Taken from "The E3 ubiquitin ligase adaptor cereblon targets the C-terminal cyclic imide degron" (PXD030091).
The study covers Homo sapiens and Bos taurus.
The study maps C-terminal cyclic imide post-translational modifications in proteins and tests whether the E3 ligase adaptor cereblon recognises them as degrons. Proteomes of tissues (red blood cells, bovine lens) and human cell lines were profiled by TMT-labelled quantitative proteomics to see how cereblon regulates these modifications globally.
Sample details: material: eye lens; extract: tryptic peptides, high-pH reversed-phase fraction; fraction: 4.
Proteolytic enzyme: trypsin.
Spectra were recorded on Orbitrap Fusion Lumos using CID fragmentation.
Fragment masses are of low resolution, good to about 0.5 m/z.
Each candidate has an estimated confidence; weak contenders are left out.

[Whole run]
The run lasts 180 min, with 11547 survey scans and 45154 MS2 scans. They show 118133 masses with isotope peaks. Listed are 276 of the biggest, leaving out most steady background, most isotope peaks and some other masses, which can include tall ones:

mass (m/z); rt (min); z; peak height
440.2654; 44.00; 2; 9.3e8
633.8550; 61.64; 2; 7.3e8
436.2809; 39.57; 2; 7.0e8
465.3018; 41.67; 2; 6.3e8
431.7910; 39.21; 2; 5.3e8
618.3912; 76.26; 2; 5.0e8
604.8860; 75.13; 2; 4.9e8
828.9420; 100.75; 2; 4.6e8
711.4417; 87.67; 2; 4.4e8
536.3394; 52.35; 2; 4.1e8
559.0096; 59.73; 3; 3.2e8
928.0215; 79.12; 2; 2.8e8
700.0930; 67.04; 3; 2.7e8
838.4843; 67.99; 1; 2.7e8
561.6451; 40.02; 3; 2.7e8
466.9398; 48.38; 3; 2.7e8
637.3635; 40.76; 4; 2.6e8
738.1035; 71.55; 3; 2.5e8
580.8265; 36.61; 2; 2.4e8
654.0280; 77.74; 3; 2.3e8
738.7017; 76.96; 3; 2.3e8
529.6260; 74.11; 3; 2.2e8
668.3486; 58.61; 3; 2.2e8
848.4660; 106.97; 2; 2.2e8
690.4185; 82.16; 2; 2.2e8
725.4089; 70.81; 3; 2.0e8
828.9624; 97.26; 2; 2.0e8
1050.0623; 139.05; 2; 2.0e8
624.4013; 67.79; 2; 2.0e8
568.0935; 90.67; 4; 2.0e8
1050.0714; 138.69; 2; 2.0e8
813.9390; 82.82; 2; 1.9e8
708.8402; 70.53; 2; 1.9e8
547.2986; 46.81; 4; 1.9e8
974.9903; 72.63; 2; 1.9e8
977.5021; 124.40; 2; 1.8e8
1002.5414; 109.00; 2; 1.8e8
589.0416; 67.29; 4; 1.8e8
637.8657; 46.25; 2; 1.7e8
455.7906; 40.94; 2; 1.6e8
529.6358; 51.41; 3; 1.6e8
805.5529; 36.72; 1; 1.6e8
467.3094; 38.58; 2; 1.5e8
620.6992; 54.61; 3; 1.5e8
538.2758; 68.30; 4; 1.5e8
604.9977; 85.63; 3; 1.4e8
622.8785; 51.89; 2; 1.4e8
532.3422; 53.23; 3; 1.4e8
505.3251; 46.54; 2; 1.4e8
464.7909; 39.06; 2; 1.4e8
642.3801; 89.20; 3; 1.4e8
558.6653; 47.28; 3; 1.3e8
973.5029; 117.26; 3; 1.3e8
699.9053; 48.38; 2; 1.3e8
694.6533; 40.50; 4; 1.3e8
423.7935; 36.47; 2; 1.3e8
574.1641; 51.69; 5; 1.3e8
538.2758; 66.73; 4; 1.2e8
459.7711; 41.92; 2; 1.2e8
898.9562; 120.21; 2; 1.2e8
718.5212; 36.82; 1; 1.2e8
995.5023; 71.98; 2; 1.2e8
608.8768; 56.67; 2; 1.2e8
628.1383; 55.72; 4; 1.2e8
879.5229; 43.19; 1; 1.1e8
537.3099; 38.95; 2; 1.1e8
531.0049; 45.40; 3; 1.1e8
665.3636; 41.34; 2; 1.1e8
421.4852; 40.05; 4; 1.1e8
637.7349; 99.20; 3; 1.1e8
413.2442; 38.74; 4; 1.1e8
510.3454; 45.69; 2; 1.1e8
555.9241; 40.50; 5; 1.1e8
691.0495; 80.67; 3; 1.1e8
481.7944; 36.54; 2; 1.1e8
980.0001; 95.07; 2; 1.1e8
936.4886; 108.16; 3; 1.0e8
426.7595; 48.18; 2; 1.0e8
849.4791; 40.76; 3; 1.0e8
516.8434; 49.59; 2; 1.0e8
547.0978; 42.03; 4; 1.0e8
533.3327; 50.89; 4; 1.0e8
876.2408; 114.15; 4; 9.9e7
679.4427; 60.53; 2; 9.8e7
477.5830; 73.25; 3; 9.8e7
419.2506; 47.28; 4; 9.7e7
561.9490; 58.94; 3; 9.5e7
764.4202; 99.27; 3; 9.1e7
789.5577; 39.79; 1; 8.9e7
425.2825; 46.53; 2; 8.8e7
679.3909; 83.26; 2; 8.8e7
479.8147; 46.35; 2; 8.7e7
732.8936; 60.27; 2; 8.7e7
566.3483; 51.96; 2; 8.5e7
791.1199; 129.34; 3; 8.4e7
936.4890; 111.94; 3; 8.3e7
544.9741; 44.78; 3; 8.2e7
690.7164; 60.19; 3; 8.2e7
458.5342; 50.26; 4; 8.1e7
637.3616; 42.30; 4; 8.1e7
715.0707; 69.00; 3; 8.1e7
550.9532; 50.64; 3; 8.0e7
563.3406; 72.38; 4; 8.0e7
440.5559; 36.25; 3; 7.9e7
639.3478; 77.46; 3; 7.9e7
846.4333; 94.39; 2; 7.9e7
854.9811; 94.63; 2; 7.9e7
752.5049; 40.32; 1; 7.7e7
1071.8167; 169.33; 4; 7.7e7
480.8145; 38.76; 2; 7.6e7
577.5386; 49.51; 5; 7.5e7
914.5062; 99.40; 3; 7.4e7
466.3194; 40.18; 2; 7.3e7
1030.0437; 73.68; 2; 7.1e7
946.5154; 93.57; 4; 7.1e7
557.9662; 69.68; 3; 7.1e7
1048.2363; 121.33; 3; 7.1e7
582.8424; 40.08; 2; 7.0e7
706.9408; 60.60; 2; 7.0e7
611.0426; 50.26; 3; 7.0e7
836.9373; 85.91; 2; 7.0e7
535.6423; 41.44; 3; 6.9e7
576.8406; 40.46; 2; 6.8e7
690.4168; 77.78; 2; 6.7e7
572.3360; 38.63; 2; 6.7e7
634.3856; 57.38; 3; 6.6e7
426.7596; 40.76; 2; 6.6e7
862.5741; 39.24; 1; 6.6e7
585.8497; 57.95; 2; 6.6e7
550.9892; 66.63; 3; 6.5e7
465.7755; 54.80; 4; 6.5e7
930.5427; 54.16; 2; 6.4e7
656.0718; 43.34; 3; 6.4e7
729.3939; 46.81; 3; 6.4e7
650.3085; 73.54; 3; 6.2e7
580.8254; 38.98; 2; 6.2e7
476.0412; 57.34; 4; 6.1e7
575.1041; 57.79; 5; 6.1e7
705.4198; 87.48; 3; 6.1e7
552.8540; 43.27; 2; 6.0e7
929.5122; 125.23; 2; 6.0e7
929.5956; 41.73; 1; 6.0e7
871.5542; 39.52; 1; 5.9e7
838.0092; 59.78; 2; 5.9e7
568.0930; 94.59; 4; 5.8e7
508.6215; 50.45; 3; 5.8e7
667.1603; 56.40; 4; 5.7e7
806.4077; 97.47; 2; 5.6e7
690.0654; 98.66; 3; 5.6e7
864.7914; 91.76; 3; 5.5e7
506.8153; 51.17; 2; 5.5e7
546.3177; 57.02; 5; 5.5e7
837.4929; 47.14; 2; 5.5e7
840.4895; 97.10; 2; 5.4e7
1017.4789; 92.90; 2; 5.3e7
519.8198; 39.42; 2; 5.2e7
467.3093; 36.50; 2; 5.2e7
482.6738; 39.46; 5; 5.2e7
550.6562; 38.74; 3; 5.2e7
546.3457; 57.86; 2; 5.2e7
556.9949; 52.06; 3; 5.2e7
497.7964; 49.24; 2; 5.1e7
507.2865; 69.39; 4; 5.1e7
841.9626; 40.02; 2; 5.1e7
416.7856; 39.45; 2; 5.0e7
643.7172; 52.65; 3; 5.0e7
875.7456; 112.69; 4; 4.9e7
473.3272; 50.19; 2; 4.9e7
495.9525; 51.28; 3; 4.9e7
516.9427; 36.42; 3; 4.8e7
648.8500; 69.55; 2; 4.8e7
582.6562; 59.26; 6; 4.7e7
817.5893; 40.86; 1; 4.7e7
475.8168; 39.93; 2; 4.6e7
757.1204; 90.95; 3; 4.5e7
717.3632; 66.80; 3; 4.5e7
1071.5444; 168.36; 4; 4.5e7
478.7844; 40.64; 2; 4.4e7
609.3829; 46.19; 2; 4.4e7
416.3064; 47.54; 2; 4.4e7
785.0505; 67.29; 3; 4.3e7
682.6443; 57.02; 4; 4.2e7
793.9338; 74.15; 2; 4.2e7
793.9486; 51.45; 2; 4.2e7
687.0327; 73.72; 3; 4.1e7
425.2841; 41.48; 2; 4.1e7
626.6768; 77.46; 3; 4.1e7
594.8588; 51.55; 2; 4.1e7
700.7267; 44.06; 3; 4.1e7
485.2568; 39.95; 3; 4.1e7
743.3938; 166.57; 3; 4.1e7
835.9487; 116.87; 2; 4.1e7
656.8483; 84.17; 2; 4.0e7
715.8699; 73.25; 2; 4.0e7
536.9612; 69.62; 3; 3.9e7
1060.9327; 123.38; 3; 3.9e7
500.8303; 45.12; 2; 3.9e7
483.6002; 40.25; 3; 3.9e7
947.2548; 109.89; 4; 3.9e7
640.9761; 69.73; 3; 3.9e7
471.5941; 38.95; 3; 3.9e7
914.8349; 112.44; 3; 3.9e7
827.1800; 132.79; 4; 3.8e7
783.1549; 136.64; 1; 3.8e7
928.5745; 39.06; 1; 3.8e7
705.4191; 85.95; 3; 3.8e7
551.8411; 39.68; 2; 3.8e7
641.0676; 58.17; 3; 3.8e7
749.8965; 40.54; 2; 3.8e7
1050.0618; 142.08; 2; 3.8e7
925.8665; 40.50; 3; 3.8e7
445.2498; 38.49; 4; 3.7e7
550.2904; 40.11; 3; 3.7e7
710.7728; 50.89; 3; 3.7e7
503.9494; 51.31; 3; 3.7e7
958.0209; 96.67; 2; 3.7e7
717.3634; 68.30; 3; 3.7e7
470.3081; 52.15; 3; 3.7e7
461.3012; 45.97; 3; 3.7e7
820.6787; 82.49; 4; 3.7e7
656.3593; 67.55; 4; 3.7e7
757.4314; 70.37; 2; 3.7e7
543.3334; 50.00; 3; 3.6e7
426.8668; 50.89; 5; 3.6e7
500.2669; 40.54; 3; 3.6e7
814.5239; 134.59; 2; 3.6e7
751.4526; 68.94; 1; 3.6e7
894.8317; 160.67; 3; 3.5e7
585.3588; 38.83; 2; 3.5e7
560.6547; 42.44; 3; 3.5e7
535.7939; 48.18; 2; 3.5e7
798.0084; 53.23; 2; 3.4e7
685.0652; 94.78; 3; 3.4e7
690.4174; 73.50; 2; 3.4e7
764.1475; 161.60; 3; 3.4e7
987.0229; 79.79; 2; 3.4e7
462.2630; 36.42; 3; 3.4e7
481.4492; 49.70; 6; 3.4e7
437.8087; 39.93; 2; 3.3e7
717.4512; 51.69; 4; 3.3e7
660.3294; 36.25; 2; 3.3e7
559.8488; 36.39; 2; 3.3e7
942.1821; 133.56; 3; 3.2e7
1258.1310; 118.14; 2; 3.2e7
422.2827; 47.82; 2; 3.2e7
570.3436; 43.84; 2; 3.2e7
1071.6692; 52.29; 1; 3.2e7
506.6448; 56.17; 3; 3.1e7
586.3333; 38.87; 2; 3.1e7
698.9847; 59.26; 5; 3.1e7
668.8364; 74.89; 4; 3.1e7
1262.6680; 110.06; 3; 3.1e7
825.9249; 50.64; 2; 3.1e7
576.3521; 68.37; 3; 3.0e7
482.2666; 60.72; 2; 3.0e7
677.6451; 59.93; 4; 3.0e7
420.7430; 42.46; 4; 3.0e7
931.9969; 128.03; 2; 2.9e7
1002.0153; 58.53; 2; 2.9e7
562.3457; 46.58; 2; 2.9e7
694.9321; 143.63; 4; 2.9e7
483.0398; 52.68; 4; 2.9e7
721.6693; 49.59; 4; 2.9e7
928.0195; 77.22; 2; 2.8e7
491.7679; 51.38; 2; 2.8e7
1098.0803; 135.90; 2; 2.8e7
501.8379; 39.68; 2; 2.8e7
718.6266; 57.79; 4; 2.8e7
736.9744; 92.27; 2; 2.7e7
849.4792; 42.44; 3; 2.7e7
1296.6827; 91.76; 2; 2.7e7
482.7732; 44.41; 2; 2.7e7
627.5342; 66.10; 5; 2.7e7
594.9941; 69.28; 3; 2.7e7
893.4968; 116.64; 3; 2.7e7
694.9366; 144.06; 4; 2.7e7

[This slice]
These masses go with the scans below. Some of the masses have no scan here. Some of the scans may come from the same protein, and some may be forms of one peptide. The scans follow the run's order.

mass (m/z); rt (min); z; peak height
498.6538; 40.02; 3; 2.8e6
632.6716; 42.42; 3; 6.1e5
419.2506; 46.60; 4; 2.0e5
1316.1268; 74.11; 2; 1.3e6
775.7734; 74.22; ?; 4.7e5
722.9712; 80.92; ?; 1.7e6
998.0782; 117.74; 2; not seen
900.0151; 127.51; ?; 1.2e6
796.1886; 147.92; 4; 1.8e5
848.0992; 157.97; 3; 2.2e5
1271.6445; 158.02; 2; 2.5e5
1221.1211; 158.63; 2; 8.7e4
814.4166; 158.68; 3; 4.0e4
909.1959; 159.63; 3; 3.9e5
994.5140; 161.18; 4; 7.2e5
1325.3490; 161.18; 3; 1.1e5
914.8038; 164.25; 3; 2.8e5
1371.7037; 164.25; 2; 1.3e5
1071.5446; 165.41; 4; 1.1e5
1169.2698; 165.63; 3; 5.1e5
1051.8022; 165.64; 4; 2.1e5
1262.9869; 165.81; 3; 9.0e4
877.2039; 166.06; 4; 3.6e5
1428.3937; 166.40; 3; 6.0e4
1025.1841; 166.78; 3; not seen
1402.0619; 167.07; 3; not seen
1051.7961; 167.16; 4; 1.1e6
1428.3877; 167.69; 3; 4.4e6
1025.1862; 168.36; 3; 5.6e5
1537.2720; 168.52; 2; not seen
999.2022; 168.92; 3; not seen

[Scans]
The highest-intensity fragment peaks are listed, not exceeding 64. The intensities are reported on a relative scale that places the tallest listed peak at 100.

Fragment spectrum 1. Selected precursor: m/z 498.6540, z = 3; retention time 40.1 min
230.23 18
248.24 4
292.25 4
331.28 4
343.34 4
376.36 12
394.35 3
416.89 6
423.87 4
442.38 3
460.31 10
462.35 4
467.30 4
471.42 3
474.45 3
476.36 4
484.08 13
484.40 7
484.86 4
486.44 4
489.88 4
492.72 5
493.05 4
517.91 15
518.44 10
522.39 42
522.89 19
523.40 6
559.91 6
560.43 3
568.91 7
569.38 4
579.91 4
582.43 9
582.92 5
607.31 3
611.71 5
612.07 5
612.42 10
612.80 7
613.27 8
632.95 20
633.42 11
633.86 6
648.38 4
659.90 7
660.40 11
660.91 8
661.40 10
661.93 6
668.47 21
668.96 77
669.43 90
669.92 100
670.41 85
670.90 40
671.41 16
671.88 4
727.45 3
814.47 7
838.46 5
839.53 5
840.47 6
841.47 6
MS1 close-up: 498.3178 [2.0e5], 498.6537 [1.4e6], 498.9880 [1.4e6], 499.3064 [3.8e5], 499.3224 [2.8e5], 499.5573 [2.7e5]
Peak annotations:
- 376.36: y1 +K(tmt)
- 517.91: y5 2+
- 582.43: y6 2+ +E
- 331.28: b1 +(tmt)-T
- 460.31: b2 +E
- 648.38: b4 +TS
Assignment: (tmt)-TETSK(tmt)LK(tmt)
Match confidence: low, 60%
Competing matches: (tmt)-TETTVK(tmt)K(tmt) [very low, 10%]
The evidence is split between these peptides.

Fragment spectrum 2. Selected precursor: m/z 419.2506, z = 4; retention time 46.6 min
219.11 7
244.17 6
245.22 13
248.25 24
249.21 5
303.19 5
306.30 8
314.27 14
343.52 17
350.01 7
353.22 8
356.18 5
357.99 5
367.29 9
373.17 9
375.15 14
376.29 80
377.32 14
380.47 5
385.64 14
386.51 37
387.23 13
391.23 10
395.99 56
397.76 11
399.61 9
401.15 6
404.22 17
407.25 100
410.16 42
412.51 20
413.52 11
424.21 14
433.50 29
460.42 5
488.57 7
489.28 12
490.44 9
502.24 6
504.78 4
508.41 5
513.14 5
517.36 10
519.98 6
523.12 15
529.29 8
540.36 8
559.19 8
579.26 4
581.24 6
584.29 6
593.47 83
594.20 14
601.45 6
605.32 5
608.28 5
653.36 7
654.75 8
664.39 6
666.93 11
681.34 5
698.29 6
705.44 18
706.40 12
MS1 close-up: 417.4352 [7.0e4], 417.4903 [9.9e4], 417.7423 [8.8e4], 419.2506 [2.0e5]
Peak annotations: -
Assignment: unassigned

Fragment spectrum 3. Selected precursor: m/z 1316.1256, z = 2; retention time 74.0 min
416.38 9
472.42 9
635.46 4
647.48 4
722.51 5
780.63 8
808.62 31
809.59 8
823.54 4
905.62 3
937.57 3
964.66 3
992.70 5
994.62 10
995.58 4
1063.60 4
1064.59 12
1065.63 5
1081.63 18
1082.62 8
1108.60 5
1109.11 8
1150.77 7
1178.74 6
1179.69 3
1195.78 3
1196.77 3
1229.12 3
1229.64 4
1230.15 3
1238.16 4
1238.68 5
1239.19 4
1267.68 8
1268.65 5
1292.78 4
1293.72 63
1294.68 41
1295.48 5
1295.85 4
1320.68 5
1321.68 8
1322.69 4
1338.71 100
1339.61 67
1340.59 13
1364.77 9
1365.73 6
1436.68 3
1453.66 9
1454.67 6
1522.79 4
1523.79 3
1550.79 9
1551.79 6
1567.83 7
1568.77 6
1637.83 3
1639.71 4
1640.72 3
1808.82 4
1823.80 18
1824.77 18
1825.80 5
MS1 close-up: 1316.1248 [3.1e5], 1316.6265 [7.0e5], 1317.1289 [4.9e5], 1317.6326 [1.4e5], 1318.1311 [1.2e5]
Peak annotations:
- 1063.60: y6
- 1321.68: y8-H2O
- 1436.68: y9-H2O
- 1808.82: y12-H2O
- 1550.79: b12-H2O
- 1637.83: b13-H2O
- 1551.79: b12-H2O 13C
Assignment: (tmt)-QM(ox)ADGGWGEDFESC(cam)K(tmt)QRR
Match confidence: very low, 35%
Competing matches: (tmt)-DMNDTLTSALMGAC(cam)VTASAMPSR isolated at M+2 [very low, 25%]; (tmt)-DMN(deam)DTLTSALMGAC(cam)VTASAMPSR isolated at M+1 [very low, 5%]

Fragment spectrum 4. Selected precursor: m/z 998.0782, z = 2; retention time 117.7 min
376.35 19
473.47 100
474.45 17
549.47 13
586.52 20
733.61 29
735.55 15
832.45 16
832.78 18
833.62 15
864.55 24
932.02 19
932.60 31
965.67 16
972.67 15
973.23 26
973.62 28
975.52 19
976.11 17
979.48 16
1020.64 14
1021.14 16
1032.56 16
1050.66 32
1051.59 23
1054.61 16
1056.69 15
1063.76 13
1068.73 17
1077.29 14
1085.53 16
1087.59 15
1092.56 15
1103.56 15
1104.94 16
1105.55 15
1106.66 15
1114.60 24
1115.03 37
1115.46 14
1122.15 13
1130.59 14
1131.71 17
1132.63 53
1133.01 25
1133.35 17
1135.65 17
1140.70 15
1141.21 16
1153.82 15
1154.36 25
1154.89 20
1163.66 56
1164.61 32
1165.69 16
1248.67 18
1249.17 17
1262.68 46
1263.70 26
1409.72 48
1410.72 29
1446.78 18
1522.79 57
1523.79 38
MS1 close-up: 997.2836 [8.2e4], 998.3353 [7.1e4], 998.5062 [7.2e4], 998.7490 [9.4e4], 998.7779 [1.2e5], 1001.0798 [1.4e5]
Peak annotations:
- 376.35: y1 +K(tmt)
- 473.47: y2 +P
- 586.52: y3 +L
- 733.61: y4 +F
- 832.78: y5 +V
- 1131.71: y8 +EGI
- 735.55: b5
- 864.55: b6 +E
- 1050.66: b8 +EG
- 1163.66: b9 +I
- 1262.68: b10 +V
- 1409.72: b11 +F
- 1522.79: b12 +L
- 975.52: b7-H2O
- 1032.56: b8-H2O
- 474.45: y2 13C
- 1051.59: b8 13C
- 1164.61: b9 13C
- 1263.70: b10 13C
- 1410.72: b11 13C
- 1523.79: b12 13C
Assignment: (tmt)-SLGFTEEGIVFLPK(tmt)
Match confidence: high, 99%

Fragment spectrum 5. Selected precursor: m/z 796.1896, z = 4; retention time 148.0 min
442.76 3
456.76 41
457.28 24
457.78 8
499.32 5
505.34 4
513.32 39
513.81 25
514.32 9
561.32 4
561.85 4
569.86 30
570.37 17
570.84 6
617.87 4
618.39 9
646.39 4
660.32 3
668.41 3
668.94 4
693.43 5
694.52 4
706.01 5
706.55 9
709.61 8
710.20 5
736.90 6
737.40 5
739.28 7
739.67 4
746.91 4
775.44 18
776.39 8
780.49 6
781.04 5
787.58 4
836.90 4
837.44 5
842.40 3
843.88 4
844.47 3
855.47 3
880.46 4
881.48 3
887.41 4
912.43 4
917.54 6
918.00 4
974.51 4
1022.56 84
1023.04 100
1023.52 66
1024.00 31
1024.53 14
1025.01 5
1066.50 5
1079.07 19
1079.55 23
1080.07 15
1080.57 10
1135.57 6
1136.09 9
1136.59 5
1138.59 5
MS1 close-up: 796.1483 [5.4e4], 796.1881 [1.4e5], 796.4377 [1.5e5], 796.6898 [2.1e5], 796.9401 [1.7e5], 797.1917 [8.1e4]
Peak annotations:
- 660.32: y5
- 787.58: y11 2+
- 1023.04: y15 2+
- 1079.55: y16 2+ +L
- 1136.09: y17 2+ +L
- 646.39: b4
- 775.44: b5 +E
- 912.43: b6 +H
- 456.76: b6 2+
- 513.32: b7 2+ +L
- 1138.59: b8 +L
- 569.86: b8 2+
- 505.34: a3
- 618.39: b9 2+ or a4
- 776.39: b5 13C
Assignment: (tmt)-DSTIEHLLPLFLAQLK(tmt)DEC(cam)PEVR
Match confidence: fairly high, 90%

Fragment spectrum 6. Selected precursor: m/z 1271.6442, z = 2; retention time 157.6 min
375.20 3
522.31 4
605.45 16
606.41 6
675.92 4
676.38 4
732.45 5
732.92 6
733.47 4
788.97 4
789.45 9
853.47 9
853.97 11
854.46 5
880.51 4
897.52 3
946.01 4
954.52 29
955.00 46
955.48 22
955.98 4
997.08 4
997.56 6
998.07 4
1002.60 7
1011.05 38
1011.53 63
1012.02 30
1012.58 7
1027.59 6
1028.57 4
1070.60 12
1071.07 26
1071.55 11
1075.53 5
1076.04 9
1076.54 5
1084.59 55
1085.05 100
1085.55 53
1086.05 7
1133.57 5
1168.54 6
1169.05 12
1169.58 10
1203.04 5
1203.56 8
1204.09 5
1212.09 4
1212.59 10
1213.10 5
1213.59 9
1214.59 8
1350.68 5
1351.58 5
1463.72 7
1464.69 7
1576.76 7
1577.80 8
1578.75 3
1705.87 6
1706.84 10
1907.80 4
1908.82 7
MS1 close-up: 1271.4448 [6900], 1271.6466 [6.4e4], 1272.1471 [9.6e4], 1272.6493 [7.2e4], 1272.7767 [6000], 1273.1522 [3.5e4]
Peak annotations:
- 375.20: y4
- 522.31: y5 +F
- 605.45: b3 +(tmt)-LFD
- 880.51: b5 +QF
- 1027.59: b6 +F
- 1084.59: b7 +G
- 1350.68: b9 +EH
- 1463.72: b10 +L
- 1576.76: b11 +L
- 1705.87: b12 +E
- 853.47: b12 2+
- 1907.80: b14 +SD
- 954.52: b14 2+
- 1011.05: b15 2+ +L
- 1169.05: b18 2+ +FPA
- 1212.59: b19 2+ +S
- 606.41: b3 13C
- 1028.57: b6 13C
- 1351.58: b9 13C
- 1464.69: b10 13C
- 1577.80: b11 13C
Assignment: (tmt)-LFDQFFGEHLLESDLFPAST
Match confidence: high, 99%

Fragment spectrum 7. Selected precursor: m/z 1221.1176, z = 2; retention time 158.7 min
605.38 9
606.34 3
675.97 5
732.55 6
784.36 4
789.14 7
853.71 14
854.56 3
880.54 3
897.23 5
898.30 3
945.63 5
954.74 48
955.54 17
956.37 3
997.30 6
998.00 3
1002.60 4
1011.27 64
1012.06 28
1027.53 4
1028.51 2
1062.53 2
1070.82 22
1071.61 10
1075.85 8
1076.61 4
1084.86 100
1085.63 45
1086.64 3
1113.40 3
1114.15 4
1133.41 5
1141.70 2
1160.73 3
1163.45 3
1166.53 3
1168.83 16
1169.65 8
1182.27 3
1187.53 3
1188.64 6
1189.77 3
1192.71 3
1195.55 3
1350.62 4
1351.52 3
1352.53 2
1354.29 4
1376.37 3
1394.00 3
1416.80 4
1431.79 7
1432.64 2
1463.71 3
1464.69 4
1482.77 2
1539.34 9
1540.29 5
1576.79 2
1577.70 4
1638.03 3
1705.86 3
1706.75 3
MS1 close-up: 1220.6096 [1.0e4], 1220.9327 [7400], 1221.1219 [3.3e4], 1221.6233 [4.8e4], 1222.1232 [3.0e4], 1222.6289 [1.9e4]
Against scan 6, the neutral mass is about 101.05 Da lighter. Shared peaks include that scan's b9, b10, b11, b12, b12 2+, b14 2+, b15 2+ and b18 2+.
Peak annotations:
- 605.38: b3 +(tmt)-LFD
- 880.54: b5 +QF
- 1027.53: b6 +F
- 1350.62: b9 +GEH
- 1463.71: b10 +L
- 1576.79: b11 +L
- 1705.86: b12 +E
- 853.71: b12 2+
- 954.74: b14 2+ +SD
- 1011.27: b15 2+ +L
- 1168.83: b18 2+ +FPA
- 1195.55: b8-H2O
- 1084.86: b16 2+ or b7
- 606.34: b3 13C
- 1028.51: b6 13C
- 1351.52: b9 13C
- 1706.75: b12 13C
Assignment: (tmt)-LFDQFFGEHLLESDLFPAS
Match confidence: high, 99%

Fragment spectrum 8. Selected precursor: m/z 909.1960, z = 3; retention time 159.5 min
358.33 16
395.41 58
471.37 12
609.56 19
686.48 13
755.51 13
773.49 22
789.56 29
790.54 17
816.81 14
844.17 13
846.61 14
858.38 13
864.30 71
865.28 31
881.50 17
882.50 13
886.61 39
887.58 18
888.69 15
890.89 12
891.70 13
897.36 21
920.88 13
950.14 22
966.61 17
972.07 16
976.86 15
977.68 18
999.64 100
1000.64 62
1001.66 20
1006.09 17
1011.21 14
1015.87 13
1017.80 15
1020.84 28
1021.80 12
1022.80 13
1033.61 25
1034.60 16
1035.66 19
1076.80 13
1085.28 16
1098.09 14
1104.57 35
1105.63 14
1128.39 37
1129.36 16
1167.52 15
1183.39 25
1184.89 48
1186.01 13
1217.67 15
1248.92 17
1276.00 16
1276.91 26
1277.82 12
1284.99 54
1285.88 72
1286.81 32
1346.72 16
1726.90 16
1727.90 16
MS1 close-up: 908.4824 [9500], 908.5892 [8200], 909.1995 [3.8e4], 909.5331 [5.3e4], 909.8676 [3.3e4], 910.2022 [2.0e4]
Peak annotations:
- 789.56: y4
- 395.41: y4 2+
- 1033.61: y6 +ED
- 1104.57: y7 +A
- 1217.67: y8 +L
- 609.56: y8 2+
- 1346.72: y9 +E
- 1726.90: y13
- 864.30: y13 2+
- 920.88: y14 2+ +L
- 1020.84: y16 2+ +SL
- 1128.39: y18 2+ +SQ
- 1184.89: y19 2+ +L
- 358.33: b1 +(tmt)-Q
- 471.37: b2 +L
- 686.48: b4 +SQ
- 773.49: b5 +S
- 886.61: b6 +L
- 999.64: b7 +L
- 1183.39: b18 2+
- 790.54: y4 13C
- 1000.64: b7 13C
- 1034.60: y6 13C
- 1105.63: y7 13C
- 1727.90: y13 13C
Assignment: (tmt)-QLSQSLLPAIVELAEDAK(tmt)WR
Match confidence: fairly high, 90%

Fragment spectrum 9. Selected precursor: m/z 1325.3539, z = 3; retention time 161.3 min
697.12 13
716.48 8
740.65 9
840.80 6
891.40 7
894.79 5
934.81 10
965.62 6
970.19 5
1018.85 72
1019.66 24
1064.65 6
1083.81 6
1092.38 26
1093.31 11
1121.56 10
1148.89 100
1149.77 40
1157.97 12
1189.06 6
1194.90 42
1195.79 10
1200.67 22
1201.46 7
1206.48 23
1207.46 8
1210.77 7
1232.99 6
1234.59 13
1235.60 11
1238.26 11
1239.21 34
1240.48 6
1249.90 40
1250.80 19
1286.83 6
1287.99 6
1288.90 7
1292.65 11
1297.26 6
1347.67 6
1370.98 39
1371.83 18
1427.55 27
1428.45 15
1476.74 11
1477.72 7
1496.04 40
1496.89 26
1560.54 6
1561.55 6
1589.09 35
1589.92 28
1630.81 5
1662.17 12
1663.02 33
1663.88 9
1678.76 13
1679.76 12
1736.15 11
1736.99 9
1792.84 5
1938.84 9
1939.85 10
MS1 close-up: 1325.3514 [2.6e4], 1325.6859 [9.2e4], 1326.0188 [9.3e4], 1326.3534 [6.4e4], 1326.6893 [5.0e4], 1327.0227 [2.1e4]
Peak annotations:
- 716.48: y6
- 697.12: y11 2+
- 740.65: y12 2+ +S
- 840.80: y14 2+ +SL
- 934.81: y16 2+ +ST
- 1092.38: y19 2+ +FPA
- 1206.48: y21 2+ +DL
- 1249.90: y22 2+ +S
- 1370.98: y24 2+ +LE
- 1427.55: y25 2+ +L
- 1496.04: y26 2+ +H
- 1560.54: y27 2+ +E
- 1589.09: y28 2+ +G
- 1662.17: y29 2+ +F
- 1736.15: y30 2+ +F
- 1157.97: y30 3+
- 1200.67: y31 3+ +Q
- 1287.99: y33 3+ +FD
- 1121.56: b9
- 1234.59: b10 +L
- 1347.67: b11 +L
- 1476.74: b12 +E
- 1678.76: b14 +SD
- 1018.85: y18 2+ or b17 2+
- 1148.89: y20 2+ or y9
- 1938.84: b16 or y17
- 1235.60: b10 13C
- 1477.72: b12 13C
Assignment: LFDQFFGEHLLESDLFPASTSLSPFYLRPPSFLR
Match confidence: fairly high, 90%

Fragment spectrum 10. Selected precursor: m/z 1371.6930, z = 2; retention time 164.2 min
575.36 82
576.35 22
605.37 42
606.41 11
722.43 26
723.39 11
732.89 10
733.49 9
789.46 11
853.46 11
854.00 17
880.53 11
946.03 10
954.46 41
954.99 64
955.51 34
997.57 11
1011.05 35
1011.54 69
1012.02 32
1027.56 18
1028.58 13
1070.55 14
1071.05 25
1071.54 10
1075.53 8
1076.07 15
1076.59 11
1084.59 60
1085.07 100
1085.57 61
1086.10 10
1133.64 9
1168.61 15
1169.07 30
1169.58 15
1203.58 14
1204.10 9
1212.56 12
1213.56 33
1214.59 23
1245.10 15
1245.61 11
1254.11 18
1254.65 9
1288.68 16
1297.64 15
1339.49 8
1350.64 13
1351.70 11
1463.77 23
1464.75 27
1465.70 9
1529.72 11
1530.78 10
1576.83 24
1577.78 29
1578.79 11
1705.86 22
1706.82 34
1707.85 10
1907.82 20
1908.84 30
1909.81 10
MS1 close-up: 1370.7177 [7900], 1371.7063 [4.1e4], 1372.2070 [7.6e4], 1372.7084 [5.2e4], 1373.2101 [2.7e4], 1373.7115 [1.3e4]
Relative to scan 6, the neutral mass is about 200.10 Da heavier. The peaks in common include scan 6's b10, b11, b12, b12 2+, b14, b14 2+, b15 2+ and b18 2+. Moved by the same mass: that scan's y4 to 575.36 (y6 here), y5 to 722.43 (y7 here).
Peak annotations:
- 575.36: y6
- 722.43: y7 +F
- 1529.72: y14
- 605.37: b3 +(tmt)-LFD
- 733.49: b4 +Q
- 880.53: b5 +F
- 1027.56: b6 +F
- 1084.59: b7 +G
- 1213.56: b8 +E
- 1350.64: b9 +H
- 1463.77: b10 +L
- 1576.83: b11 +L
- 1705.86: b12 +E
- 853.46: b12 2+
- 1907.82: b14 +SD
- 954.46: b14 2+
- 1011.05: b15 2+ +L
- 1169.07: b18 2+ +FPA
- 576.35: y6 13C
- 606.41: b3 13C
- 723.39: y7 13C
- 1028.58: b6 13C
- 1214.59: b8 13C
- 1351.70: b9 13C
- 1530.78: y14 13C
- 1577.78: b11 13C
Assignment: (tmt)-LFDQFFGEHLLESDLFPASTSL
Match confidence: high, 99%

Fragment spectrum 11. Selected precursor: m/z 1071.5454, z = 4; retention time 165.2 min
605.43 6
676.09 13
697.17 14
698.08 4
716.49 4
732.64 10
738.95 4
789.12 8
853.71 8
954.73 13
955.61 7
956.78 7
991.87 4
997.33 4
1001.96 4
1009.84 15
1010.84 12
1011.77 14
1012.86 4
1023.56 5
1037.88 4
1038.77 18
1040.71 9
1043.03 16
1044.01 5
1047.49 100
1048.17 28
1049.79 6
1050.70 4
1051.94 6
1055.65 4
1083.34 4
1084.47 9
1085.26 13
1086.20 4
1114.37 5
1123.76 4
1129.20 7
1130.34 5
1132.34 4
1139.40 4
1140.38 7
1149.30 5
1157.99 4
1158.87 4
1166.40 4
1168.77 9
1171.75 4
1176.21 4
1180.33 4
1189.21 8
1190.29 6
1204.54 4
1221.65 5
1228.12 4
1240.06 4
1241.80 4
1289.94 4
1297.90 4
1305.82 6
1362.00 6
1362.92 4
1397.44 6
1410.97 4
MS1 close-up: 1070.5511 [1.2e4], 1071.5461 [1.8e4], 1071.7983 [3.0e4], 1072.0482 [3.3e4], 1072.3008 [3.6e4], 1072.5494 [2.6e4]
Peak annotations:
- 697.17: y11 2+
- 605.43: b3 +(tmt)-LFD
- 676.09: b9 2+
- 732.64: b10 2+ +L
- 853.71: b12 2+ +LE
- 954.73: b14 2+ +SD
- 1168.77: b18 2+
- 1397.44: b23-H3PO4 2+
- 1009.84: y18-H3PO4 2+ or y17 2+
- 1084.47: b7 or b16 2+
- 1047.49: p-H3PO4 4+
Assignment: (tmt)-LFDQFFGEHLLESDLFPASTSLS(ph)PFYLRPPSFLR
Match confidence: low, 45%
Competing matches: (tmt)-LFDQFFGEHLLESDLFPASTSLSPFY(ph)LRPPSFLR [very low, 5%]; (tmt)-LFDQFFGEHLLESDLFPASTS(ph)LSPFYLRPPSFLR [very low, 5%]; (tmt)-LFDQFFGEHLLESDLFPAS(ph)TSLSPFYLRPPSFLR [very low, 5%]
The fragments leave the site open.

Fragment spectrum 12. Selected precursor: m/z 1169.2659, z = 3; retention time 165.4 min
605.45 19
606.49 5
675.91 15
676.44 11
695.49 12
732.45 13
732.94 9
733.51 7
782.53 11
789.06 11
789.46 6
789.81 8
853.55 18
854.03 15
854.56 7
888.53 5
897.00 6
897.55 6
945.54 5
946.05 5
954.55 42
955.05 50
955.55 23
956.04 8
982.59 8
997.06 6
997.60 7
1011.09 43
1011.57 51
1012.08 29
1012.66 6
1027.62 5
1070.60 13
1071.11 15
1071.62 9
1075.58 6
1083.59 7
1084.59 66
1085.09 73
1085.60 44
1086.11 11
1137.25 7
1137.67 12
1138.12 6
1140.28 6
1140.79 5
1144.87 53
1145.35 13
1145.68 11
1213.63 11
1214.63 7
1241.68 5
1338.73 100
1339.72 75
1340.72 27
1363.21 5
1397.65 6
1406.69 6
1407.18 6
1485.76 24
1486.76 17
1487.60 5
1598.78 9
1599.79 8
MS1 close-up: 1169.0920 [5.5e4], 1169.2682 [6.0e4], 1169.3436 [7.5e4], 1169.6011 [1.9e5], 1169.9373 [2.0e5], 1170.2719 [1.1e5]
Relative to scan 10, this peptide measures about 763.40 Da heavier. The peaks in common include scan 10's b3, b6, b8, b12 2+, b14 2+ and b15 2+. Moved by the same mass: that scan's y6 to 1338.73 (y12 here), y7 to 1485.76 (y13 here).
Peak annotations:
- 695.49: y5
- 782.53: y6 +S
- 982.59: y8 +SL
- 1083.59: y9 +T
- 1241.68: y11 +AS
- 1338.73: y12 +P
- 1485.76: y13 +F
- 1598.78: y14 +L
- 605.45: b3 +(tmt)-LFD
- 1027.62: b6 +QFF
- 1213.63: b8 +GE
- 675.91: b9 2+ +H
- 732.45: b10 2+ +L
- 789.06: b11 2+ +L
- 853.55: b12 2+ +E
- 897.00: b13 2+ +S
- 954.55: b14 2+ +D
- 1011.09: b15 2+ +L
- 1406.69: b23 2+
- 945.54: b14-H2O 2+
- 1075.58: b16-H2O 2+
- 1084.59: b7 or b16 2+
- 606.49: b3 13C
- 1214.63: b8 13C
- 1339.72: y12 13C
- 1486.76: y13 13C
- 1599.79: y14 13C
Assignment: (tmt)-LFDQFFGEHLLESDLFPASTSLSPFYLR
Match confidence: high, 99%

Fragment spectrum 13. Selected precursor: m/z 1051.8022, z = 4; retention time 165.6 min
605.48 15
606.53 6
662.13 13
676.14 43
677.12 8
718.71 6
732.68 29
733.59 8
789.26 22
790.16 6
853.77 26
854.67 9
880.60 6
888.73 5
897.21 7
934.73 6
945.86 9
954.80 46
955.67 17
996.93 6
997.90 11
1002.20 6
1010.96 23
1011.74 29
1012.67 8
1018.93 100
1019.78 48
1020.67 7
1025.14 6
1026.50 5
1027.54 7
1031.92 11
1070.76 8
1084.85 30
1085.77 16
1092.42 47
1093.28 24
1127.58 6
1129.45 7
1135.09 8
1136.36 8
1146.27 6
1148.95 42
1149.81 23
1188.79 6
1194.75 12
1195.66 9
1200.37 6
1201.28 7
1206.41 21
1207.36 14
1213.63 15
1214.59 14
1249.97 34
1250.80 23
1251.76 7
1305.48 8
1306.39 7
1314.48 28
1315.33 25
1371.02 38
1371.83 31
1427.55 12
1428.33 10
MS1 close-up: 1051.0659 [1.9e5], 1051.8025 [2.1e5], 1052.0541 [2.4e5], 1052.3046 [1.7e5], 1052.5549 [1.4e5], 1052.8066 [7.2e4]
Peak annotations:
- 934.73: y16 2+
- 1018.93: y18 2+ +PA
- 1092.42: y19 2+ +F
- 1206.41: y21 2+ +DL
- 1249.97: y22 2+ +S
- 1314.48: y23 2+ +E
- 1371.02: y24 2+ +L
- 1427.55: y25 2+ +L
- 997.90: y26 3+ +H
- 605.48: b3 +(tmt)-LFD
- 880.60: b5 +QF
- 1027.54: b6 +F
- 1213.63: b8 +GE
- 676.14: b9 2+ +H
- 732.68: b10 2+ +L
- 789.26: b11 2+ +L
- 853.77: b12 2+ +E
- 897.21: b13 2+ +S
- 954.80: b14 2+ +D
- 1084.85: b7 or b16 2+
- 1148.95: y9 or y20 2+
- 606.53: b3 13C
- 1214.59: b8 13C
Assignment: (tmt)-LFDQFFGEHLLESDLFPASTSLSPFYLRPPSFLR isolated at M+1
Match confidence: high, 99%

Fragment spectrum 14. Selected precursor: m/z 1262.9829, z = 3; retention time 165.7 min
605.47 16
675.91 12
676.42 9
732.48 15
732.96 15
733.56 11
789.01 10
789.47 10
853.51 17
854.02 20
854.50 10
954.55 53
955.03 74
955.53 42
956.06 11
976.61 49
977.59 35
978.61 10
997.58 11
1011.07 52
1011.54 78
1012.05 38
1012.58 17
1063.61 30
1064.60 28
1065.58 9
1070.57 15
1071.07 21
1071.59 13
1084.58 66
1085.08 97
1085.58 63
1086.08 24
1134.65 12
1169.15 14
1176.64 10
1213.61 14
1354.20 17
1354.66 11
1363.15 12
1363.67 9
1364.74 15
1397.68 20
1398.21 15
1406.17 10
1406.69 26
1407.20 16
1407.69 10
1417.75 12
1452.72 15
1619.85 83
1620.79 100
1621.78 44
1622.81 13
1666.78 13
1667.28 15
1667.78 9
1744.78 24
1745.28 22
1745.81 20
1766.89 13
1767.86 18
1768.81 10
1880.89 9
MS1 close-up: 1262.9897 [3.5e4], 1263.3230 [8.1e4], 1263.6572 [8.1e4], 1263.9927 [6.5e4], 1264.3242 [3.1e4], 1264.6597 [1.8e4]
Relative to scan 12, the neutral mass is about 281.15 Da heavier. Recurring here: scan 12's b3, b8, b9 2+, b11 2+, b12 2+, b14 2+, b15 2+ and b23 2+. Shifted by that mass: that scan's y5 to 976.61 (y8 here), y6 to 1063.61 (y9 here), y9 to 1364.74 (y12 here), y12 to 1619.85 (y15 here), y13 to 1766.89 (y16 here).
Peak annotations:
- 732.48: y6
- 976.61: y8 +PF
- 1063.61: y9 +S
- 1176.64: y10 +L
- 1364.74: y12 +TS
- 1619.85: y15 +PAS
- 1766.89: y16 +F
- 605.47: b3 +(tmt)-LFD
- 1213.61: b8
- 675.91: b9 2+ +H
- 789.01: b11 2+ +LL
- 853.51: b12 2+ +E
- 954.55: b14 2+ +SD
- 1011.07: b15 2+ +L
- 1363.15: b22 2+
- 1406.69: b23 2+ +S
- 1666.78: b27 2+
- 1744.78: b28 2+ +R
- 1084.58: b7 or b16 2+
- 977.59: y8 13C
- 1620.79: y15 13C
Assignment: (tmt)-LFDQFFGEHLLESDLFPASTSLSPFYLRPPS
Match confidence: high, 99%

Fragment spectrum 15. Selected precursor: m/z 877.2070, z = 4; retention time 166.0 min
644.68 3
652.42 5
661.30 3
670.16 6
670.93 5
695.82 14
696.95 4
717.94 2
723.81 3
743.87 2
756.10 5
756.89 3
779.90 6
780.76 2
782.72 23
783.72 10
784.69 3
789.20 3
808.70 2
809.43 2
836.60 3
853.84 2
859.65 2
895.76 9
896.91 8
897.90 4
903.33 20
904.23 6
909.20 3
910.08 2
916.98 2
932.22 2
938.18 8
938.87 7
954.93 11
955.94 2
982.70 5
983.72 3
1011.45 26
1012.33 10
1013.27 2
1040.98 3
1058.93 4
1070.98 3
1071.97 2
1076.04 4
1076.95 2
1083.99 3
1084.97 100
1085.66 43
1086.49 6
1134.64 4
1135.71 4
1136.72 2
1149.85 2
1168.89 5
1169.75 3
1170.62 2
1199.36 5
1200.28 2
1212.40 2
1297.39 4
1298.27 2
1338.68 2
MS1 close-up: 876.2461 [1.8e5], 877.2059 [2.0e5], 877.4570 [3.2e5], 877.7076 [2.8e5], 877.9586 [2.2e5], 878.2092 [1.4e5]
Same neutral mass as scan 12, in a different charge state. Recurring here: that scan's b14 2+, b15 2+, y5, y6 and y8.
Peak annotations:
- 695.82: y5
- 782.72: y6 +S
- 895.76: y7 +L
- 982.70: y8 +S
- 954.93: b14 2+
- 1011.45: b15 2+ +L
- 1168.89: b18 2+ +FPA
- 1084.97: b16 2+ or b7
- 696.95: y5 13C
- 783.72: y6 13C
- 983.72: y8 13C
Assignment: (tmt)-LFDQFFGEHLLESDLFPASTSLSPFYLR
Match confidence: fairly high, 85%

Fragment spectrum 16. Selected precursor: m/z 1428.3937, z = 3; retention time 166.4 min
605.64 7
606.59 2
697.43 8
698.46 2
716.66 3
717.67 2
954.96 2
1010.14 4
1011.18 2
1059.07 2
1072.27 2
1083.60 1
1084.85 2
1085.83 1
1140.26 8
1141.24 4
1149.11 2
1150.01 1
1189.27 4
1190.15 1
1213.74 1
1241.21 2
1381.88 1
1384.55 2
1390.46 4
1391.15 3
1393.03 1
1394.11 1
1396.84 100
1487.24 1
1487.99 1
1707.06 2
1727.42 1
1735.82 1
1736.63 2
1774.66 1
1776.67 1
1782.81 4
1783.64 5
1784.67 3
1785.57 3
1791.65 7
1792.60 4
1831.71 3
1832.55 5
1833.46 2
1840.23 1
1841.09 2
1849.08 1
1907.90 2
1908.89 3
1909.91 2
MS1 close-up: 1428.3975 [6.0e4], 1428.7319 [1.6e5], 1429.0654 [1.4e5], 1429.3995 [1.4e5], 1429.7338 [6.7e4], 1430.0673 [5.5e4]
Peak annotations:
- 605.64: b3 +(tmt)-LFD
- 1907.90: b14
- 1396.84: b23-H3PO4 2+
- 1832.55: b30-H3PO4 2+
- 606.59: b3 13C
- 1908.89: b14 13C
Assignment: (tmt)-LFDQFFGEHLLESDLFPASTSLS(ph)PFYLRPPSFLR
Match confidence: very low, 25%
Competing matches: (tmt)-LFDQFFGEHLLESDLFPASTSLSPFY(ph)LRPPSFLR [very low, 10%]; (tmt)-LFDQFFGEHLLESDLFPASTS(ph)LSPFYLRPPSFLR [very low, 5%]; (tmt)-LFDQFFGEHLLESDLFPAS(ph)TSLSPFYLRPPSFLR [very low, 5%]
The fragments leave the site open.

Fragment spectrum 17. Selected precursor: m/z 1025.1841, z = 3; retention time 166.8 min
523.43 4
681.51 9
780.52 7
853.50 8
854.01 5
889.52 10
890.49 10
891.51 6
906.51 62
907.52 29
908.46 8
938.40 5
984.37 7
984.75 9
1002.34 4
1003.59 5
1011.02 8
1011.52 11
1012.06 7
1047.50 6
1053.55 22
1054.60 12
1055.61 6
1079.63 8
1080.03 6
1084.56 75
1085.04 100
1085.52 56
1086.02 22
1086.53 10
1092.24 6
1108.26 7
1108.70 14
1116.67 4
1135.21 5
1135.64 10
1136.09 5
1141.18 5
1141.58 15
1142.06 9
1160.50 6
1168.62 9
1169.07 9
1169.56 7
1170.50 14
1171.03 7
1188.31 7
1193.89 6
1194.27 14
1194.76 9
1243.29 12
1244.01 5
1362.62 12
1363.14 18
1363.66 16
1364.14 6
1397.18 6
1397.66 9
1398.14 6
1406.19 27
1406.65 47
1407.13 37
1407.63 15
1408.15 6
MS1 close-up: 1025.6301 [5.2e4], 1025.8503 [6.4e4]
Relative to scan 10, this peptide measures about 331.16 Da heavier. Shared peaks include that scan's b15 2+ and b18 2+. Shifted by that mass: scan 10's y6 to 906.51 (y9 here), y7 to 1053.55 (y10 here).
Peak annotations:
- 906.51: y9
- 1053.55: y10 +F
- 1171.03: y21 2+
- 1011.02: b15 2+
- 1085.04: b16 2+ +F
- 1169.07: b18 2+ +PA
- 1363.14: b22 2+
- 1406.65: b23 2+ +S
- 907.52: y9 13C
- 1054.60: y10 13C
Assignment: (tmt)-LFDQFFGEHLLESDLFPASTSLSPF
Match confidence: fairly high, 90%

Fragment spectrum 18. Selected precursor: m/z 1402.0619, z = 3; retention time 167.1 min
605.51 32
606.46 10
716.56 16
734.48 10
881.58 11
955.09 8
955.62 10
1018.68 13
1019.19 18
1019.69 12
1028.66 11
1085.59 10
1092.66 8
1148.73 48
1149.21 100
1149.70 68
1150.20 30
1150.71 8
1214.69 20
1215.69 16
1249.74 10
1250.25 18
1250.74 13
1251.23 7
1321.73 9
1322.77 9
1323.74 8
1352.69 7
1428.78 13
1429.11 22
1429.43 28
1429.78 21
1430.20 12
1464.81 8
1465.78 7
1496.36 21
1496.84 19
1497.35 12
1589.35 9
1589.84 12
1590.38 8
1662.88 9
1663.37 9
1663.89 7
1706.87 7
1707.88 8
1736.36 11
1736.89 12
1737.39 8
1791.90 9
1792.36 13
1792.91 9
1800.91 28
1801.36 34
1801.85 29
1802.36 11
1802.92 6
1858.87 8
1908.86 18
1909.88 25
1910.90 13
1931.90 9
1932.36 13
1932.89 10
Relative to scan 9, the neutral mass is about 230.12 Da heavier. The peaks in common include scan 9's y6 and y22 2+. Moved by the same mass: scan 9's b10 to 1464.81, b12 to 1706.87, b14 to 1908.86.
Peak annotations:
- 716.56: y6
- 1148.73: y9 +YLR
- 1018.68: y18 2+
- 1249.74: y22 2+
- 1800.91: y31 2+
- 1931.90: y33 2+ +FD
- 605.51: b3 +(tmt)-LFD
- 734.48: b4 +Q(deam)
- 881.58: b5 +F
- 1028.66: b6 +F
- 1085.59: b7 +G
- 1214.69: b8 +E
- 1464.81: b10 +HL
- 1706.87: b12 +LE
- 1908.86: b14 +SD
- 955.09: b14 2+
- 606.46: b3 13C
- 1215.69: b8 13C
- 1465.78: b10 13C
- 1707.88: b12 13C
- 1909.88: b14 13C
Assignment: (tmt)-LFDQ(deam)FFGEHLLESDLFPASTSLSPFYLRPPSFLR
Match confidence: fairly high, 85%

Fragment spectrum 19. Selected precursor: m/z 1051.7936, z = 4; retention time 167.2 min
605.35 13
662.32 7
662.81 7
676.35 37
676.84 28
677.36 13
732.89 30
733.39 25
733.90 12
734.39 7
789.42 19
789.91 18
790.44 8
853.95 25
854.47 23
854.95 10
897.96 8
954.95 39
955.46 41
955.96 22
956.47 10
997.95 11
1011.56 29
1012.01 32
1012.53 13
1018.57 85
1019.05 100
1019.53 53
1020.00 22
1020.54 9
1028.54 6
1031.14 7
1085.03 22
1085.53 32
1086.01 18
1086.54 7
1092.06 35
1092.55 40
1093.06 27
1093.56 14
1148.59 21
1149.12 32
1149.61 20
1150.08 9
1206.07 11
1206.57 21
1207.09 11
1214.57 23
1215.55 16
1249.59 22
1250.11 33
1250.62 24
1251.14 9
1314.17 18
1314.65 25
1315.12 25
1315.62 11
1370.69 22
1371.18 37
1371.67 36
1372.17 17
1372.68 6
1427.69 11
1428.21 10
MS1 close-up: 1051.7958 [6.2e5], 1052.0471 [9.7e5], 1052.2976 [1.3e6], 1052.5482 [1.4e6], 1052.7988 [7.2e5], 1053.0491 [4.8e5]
The same neutral mass as scan 18, in a different charge state and at about the same time. The peaks in common include that scan's b3, b6, b7, b8, b14 2+, y18 2+ and y22 2+.
Peak annotations:
- 1019.05: y18 2+
- 1092.55: y19 2+ +F
- 1149.12: y20 2+ +L
- 1206.57: y21 2+ +D
- 1250.11: y22 2+ +S
- 1314.65: y23 2+ +E
- 1371.18: y24 2+ +L
- 1427.69: y25 2+ +L
- 605.35: b3 +(tmt)-LFD
- 1028.54: b6 +Q(deam)FF
- 1085.53: b7 +G
- 1214.57: b8 +E
- 676.35: b9 2+ +H
- 732.89: b10 2+ +L
- 789.42: b11 2+ +L
- 853.95: b12 2+ +E
- 955.46: b14 2+ +SD
- 1085.03: b16 2+ +LF
- 1011.56: b15 2+ or b6-NH3
- 1215.55: b8 13C
Assignment: (tmt)-LFDQ(deam)FFGEHLLESDLFPASTSLSPFYLRPPSFLR
Match confidence: fairly high, 85%

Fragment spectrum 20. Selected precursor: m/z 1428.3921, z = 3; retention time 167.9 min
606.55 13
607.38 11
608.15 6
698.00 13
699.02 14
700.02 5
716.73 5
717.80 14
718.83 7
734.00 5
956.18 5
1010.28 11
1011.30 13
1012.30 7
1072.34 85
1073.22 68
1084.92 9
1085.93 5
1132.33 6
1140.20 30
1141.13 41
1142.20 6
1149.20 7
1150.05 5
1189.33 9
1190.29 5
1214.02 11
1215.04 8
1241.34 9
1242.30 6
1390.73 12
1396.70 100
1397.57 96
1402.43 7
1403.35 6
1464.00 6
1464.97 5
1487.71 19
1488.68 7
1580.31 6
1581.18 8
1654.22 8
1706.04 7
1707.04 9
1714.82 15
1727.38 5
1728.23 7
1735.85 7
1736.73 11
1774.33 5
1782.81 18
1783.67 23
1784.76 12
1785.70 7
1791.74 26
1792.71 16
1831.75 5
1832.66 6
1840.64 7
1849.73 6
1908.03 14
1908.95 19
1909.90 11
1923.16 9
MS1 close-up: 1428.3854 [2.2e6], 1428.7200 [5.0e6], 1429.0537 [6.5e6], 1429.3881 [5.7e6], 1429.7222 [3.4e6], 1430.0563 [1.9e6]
Peak annotations:
- 1010.28: y17 2+
- 1132.33: y19 2+ +FP
- 1464.00: b10
- 1706.04: b12 +LE
- 1908.03: b14 +SD
- 1011.30: b15 2+ +L
- 1735.85: b28-H3PO4 2+
- 1832.66: b30-H3PO4 2+
- 1084.92: b16 2+ or b7
- 1464.97: b10 13C
- 1908.95: b14 13C
Assignment: (tmt)-LFDQFFGEHLLESDLFPASTSLS(ph)PFYLRPPSFLR
Match confidence: very low, 20%
Competing matches: (tmt)-LFDQFFGEHLLESDLFPASTSLSPFY(ph)LRPPSFLR [very low, 10%]; (tmt)-LFDQFFGEHLLESDLFPAS(ph)TSLSPFYLRPPSFLR [very low, 10%]; (tmt)-LFDQFFGEHLLESDLFPASTS(ph)LSPFYLRPPSFLR [very low, 5%]
The fragments leave the site open.

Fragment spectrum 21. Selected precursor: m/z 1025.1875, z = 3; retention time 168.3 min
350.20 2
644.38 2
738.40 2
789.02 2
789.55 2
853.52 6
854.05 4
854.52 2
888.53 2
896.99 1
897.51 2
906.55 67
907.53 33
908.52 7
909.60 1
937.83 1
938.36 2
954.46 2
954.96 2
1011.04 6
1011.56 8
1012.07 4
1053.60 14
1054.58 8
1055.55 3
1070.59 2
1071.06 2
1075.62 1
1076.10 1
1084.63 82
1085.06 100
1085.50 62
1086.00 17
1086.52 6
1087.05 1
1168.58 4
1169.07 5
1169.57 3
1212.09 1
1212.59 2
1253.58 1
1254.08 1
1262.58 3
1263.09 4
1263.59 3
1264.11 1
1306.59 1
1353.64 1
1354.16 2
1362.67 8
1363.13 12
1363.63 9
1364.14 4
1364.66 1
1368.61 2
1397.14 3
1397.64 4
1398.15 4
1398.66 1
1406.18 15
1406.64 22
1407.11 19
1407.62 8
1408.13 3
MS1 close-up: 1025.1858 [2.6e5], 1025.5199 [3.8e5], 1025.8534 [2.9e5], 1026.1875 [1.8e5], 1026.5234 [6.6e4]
Same precursor as scan 17, but 2 min later. Shared peaks include scan 17's b15 2+, b18 2+, b22 2+, b23 2+, y9 and y10.
Peak annotations:
- 350.20: y3 +SPF
- 906.55: y9
- 1053.60: y10 +F
- 789.02: b11 2+
- 954.46: b14 2+ +ESD
- 1011.04: b15 2+ +L
- 1168.58: b18 2+ +FPA
- 1262.58: b20 2+ +ST
- 1363.13: b22 2+ +SL
- 1406.64: b23 2+ +S
- 1084.63: b7 or b16 2+
- 907.53: y9 13C
- 1054.58: y10 13C
Assignment: (tmt)-LFDQFFGEHLLESDLFPASTSLSPF
Match confidence: high, 99%

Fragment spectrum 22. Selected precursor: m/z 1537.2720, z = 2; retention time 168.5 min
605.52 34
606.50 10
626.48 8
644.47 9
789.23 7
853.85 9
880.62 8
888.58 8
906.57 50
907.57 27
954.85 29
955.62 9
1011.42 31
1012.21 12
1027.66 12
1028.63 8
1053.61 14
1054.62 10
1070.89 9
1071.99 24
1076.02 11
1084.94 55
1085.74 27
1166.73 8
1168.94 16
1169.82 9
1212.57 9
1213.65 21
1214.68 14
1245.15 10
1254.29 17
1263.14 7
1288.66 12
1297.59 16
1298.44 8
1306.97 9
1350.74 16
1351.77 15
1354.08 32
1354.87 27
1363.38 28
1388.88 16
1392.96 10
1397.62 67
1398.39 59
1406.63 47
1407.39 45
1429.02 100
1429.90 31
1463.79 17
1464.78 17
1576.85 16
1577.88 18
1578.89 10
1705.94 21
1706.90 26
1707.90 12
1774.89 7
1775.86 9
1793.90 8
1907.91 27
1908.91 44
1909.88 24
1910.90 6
The same neutral mass as scan 17, at another charge, but 2 min later. Shared peaks include scan 17's b15 2+, b18 2+, b23 2+, y9 and y10.
Peak annotations:
- 906.57: y9
- 1053.61: y10 +F
- 1166.73: y11 +L
- 605.52: b3 +(tmt)-LFD
- 880.62: b5 +QF
- 1027.66: b6 +F
- 1213.65: b8 +GE
- 1350.74: b9 +H
- 1463.79: b10 +L
- 1576.85: b11 +L
- 1705.94: b12 +E
- 1907.91: b14 +SD
- 1011.42: b15 2+ +L
- 1168.94: b18 2+ +FPA
- 1406.63: b23 2+
- 888.58: y9-H2O
- 1774.89: b13-H2O
- 1775.86: b13-NH3
- 1084.94: b16 2+ or b7
- 606.50: b3 13C
- 907.57: y9 13C
- 1028.63: b6 13C
- 1054.62: y10 13C
- 1214.68: b8 13C
- 1351.77: b9 13C
- 1464.78: b10 13C
- 1577.88: b11 13C
- 1706.90: b12 13C
Assignment: (tmt)-LFDQFFGEHLLESDLFPASTSLSPF
Match confidence: high, 99%

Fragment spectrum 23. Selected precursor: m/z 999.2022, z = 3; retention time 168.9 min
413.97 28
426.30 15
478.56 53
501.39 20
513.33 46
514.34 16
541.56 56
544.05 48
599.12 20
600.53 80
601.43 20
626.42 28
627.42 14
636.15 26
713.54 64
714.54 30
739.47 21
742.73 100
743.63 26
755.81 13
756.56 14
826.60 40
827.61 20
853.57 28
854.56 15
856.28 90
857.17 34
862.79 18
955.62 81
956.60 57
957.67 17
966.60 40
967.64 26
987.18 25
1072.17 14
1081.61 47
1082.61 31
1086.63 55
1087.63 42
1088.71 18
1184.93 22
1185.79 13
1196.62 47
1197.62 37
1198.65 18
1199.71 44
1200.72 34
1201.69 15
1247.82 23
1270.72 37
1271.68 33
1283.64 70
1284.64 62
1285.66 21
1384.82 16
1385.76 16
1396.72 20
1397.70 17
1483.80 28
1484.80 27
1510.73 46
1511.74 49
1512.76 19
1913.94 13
Peak annotations:
- 713.54: y7
- 1184.93: y11
- 600.53: y17 3+
- 426.30: y4-H2O
- 714.54: y7 13C
- 1185.79: y11 13C
Assignment: (tmt)-GDFSSRM(ox)GGGSIEVSVPRFAVGIVIGR
Match confidence: fairly high, 90%

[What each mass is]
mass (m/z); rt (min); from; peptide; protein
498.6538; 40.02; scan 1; (tmt)-TETSK(tmt)LK(tmt) (uncertain); -
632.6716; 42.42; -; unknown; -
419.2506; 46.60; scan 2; unknown; -
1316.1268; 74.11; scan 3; (tmt)-QM(ox)ADGGWGEDFESC(cam)K(tmt)QRR (only a guess); -
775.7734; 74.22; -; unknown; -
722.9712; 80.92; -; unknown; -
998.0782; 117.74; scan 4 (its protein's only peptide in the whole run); (tmt)-SLGFTEEGIVFLPK(tmt); PTGDS (rests on one peptide)
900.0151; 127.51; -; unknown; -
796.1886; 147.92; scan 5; (tmt)-DSTIEHLLPLFLAQLK(tmt)DEC(cam)PEVR; PPP2R1A
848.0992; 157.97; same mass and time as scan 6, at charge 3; (tmt)-LFDQFFGEHLLESDLFPAST; CRYAB
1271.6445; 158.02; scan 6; (tmt)-LFDQFFGEHLLESDLFPAST; CRYAB
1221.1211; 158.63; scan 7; (tmt)-LFDQFFGEHLLESDLFPAS; CRYAB
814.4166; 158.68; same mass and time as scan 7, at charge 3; (tmt)-LFDQFFGEHLLESDLFPAS; CRYAB
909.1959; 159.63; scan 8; (tmt)-QLSQSLLPAIVELAEDAK(tmt)WR; PPP2R1A (or a close relative)
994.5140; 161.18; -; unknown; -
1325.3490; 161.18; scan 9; LFDQFFGEHLLESDLFPASTSLSPFYLRPPSFLR; CRYAB
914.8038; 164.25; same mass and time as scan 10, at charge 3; (tmt)-LFDQFFGEHLLESDLFPASTSL; CRYAB
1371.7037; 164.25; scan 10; (tmt)-LFDQFFGEHLLESDLFPASTSL; CRYAB
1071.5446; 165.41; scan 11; (tmt)-LFDQFFGEHLLESDLFPASTSLS(ph)PFYLRPPSFLR (only a guess); CRYAB, if the peptide is right
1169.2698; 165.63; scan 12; (tmt)-LFDQFFGEHLLESDLFPASTSLSPFYLR; CRYAB
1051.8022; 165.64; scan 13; (tmt)-LFDQFFGEHLLESDLFPASTSLSPFYLRPPSFLR isolated at M+1; CRYAB
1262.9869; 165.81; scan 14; (tmt)-LFDQFFGEHLLESDLFPASTSLSPFYLRPPS; CRYAB
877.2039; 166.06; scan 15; (tmt)-LFDQFFGEHLLESDLFPASTSLSPFYLR; CRYAB
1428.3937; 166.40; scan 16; (tmt)-LFDQFFGEHLLESDLFPASTSLS(ph)PFYLRPPSFLR (only a guess); CRYAB, if the peptide is right
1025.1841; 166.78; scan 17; (tmt)-LFDQFFGEHLLESDLFPASTSLSPF; CRYAB
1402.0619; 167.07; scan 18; (tmt)-LFDQ(deam)FFGEHLLESDLFPASTSLSPFYLRPPSFLR; CRYAB
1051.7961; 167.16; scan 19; (tmt)-LFDQ(deam)FFGEHLLESDLFPASTSLSPFYLRPPSFLR; CRYAB
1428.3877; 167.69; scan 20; (tmt)-LFDQFFGEHLLESDLFPASTSLS(ph)PFYLRPPSFLR (only a guess); CRYAB, if the peptide is right
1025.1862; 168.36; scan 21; (tmt)-LFDQFFGEHLLESDLFPASTSLSPF; CRYAB
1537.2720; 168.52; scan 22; (tmt)-LFDQFFGEHLLESDLFPASTSLSPF; CRYAB
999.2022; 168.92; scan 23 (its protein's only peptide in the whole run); (tmt)-GDFSSRM(ox)GGGSIEVSVPRFAVGIVIGR; FUBP3 (rests on one peptide)

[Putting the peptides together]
- Scans 5 and 8: 2 peptides of Serine/threonine-protein phosphatase 2A 65 kDa regulatory subunit A alpha isoform (PPP2R1A, Q32PI5). These scans cover residues 359-381 and 399-418 of its 589 residues. 1 of the peptides could also come from a close relative.
- Scans 6, 7, 9, 10, 12, 13, 14, 15, 17, 18, 19, 21 and 22: 7 peptides of Alpha-crystallin B chain (CRYAB, P02510). These scans cover residues 23-56 of its 175 residues. Scans 11, 16 and 20 may belong here too.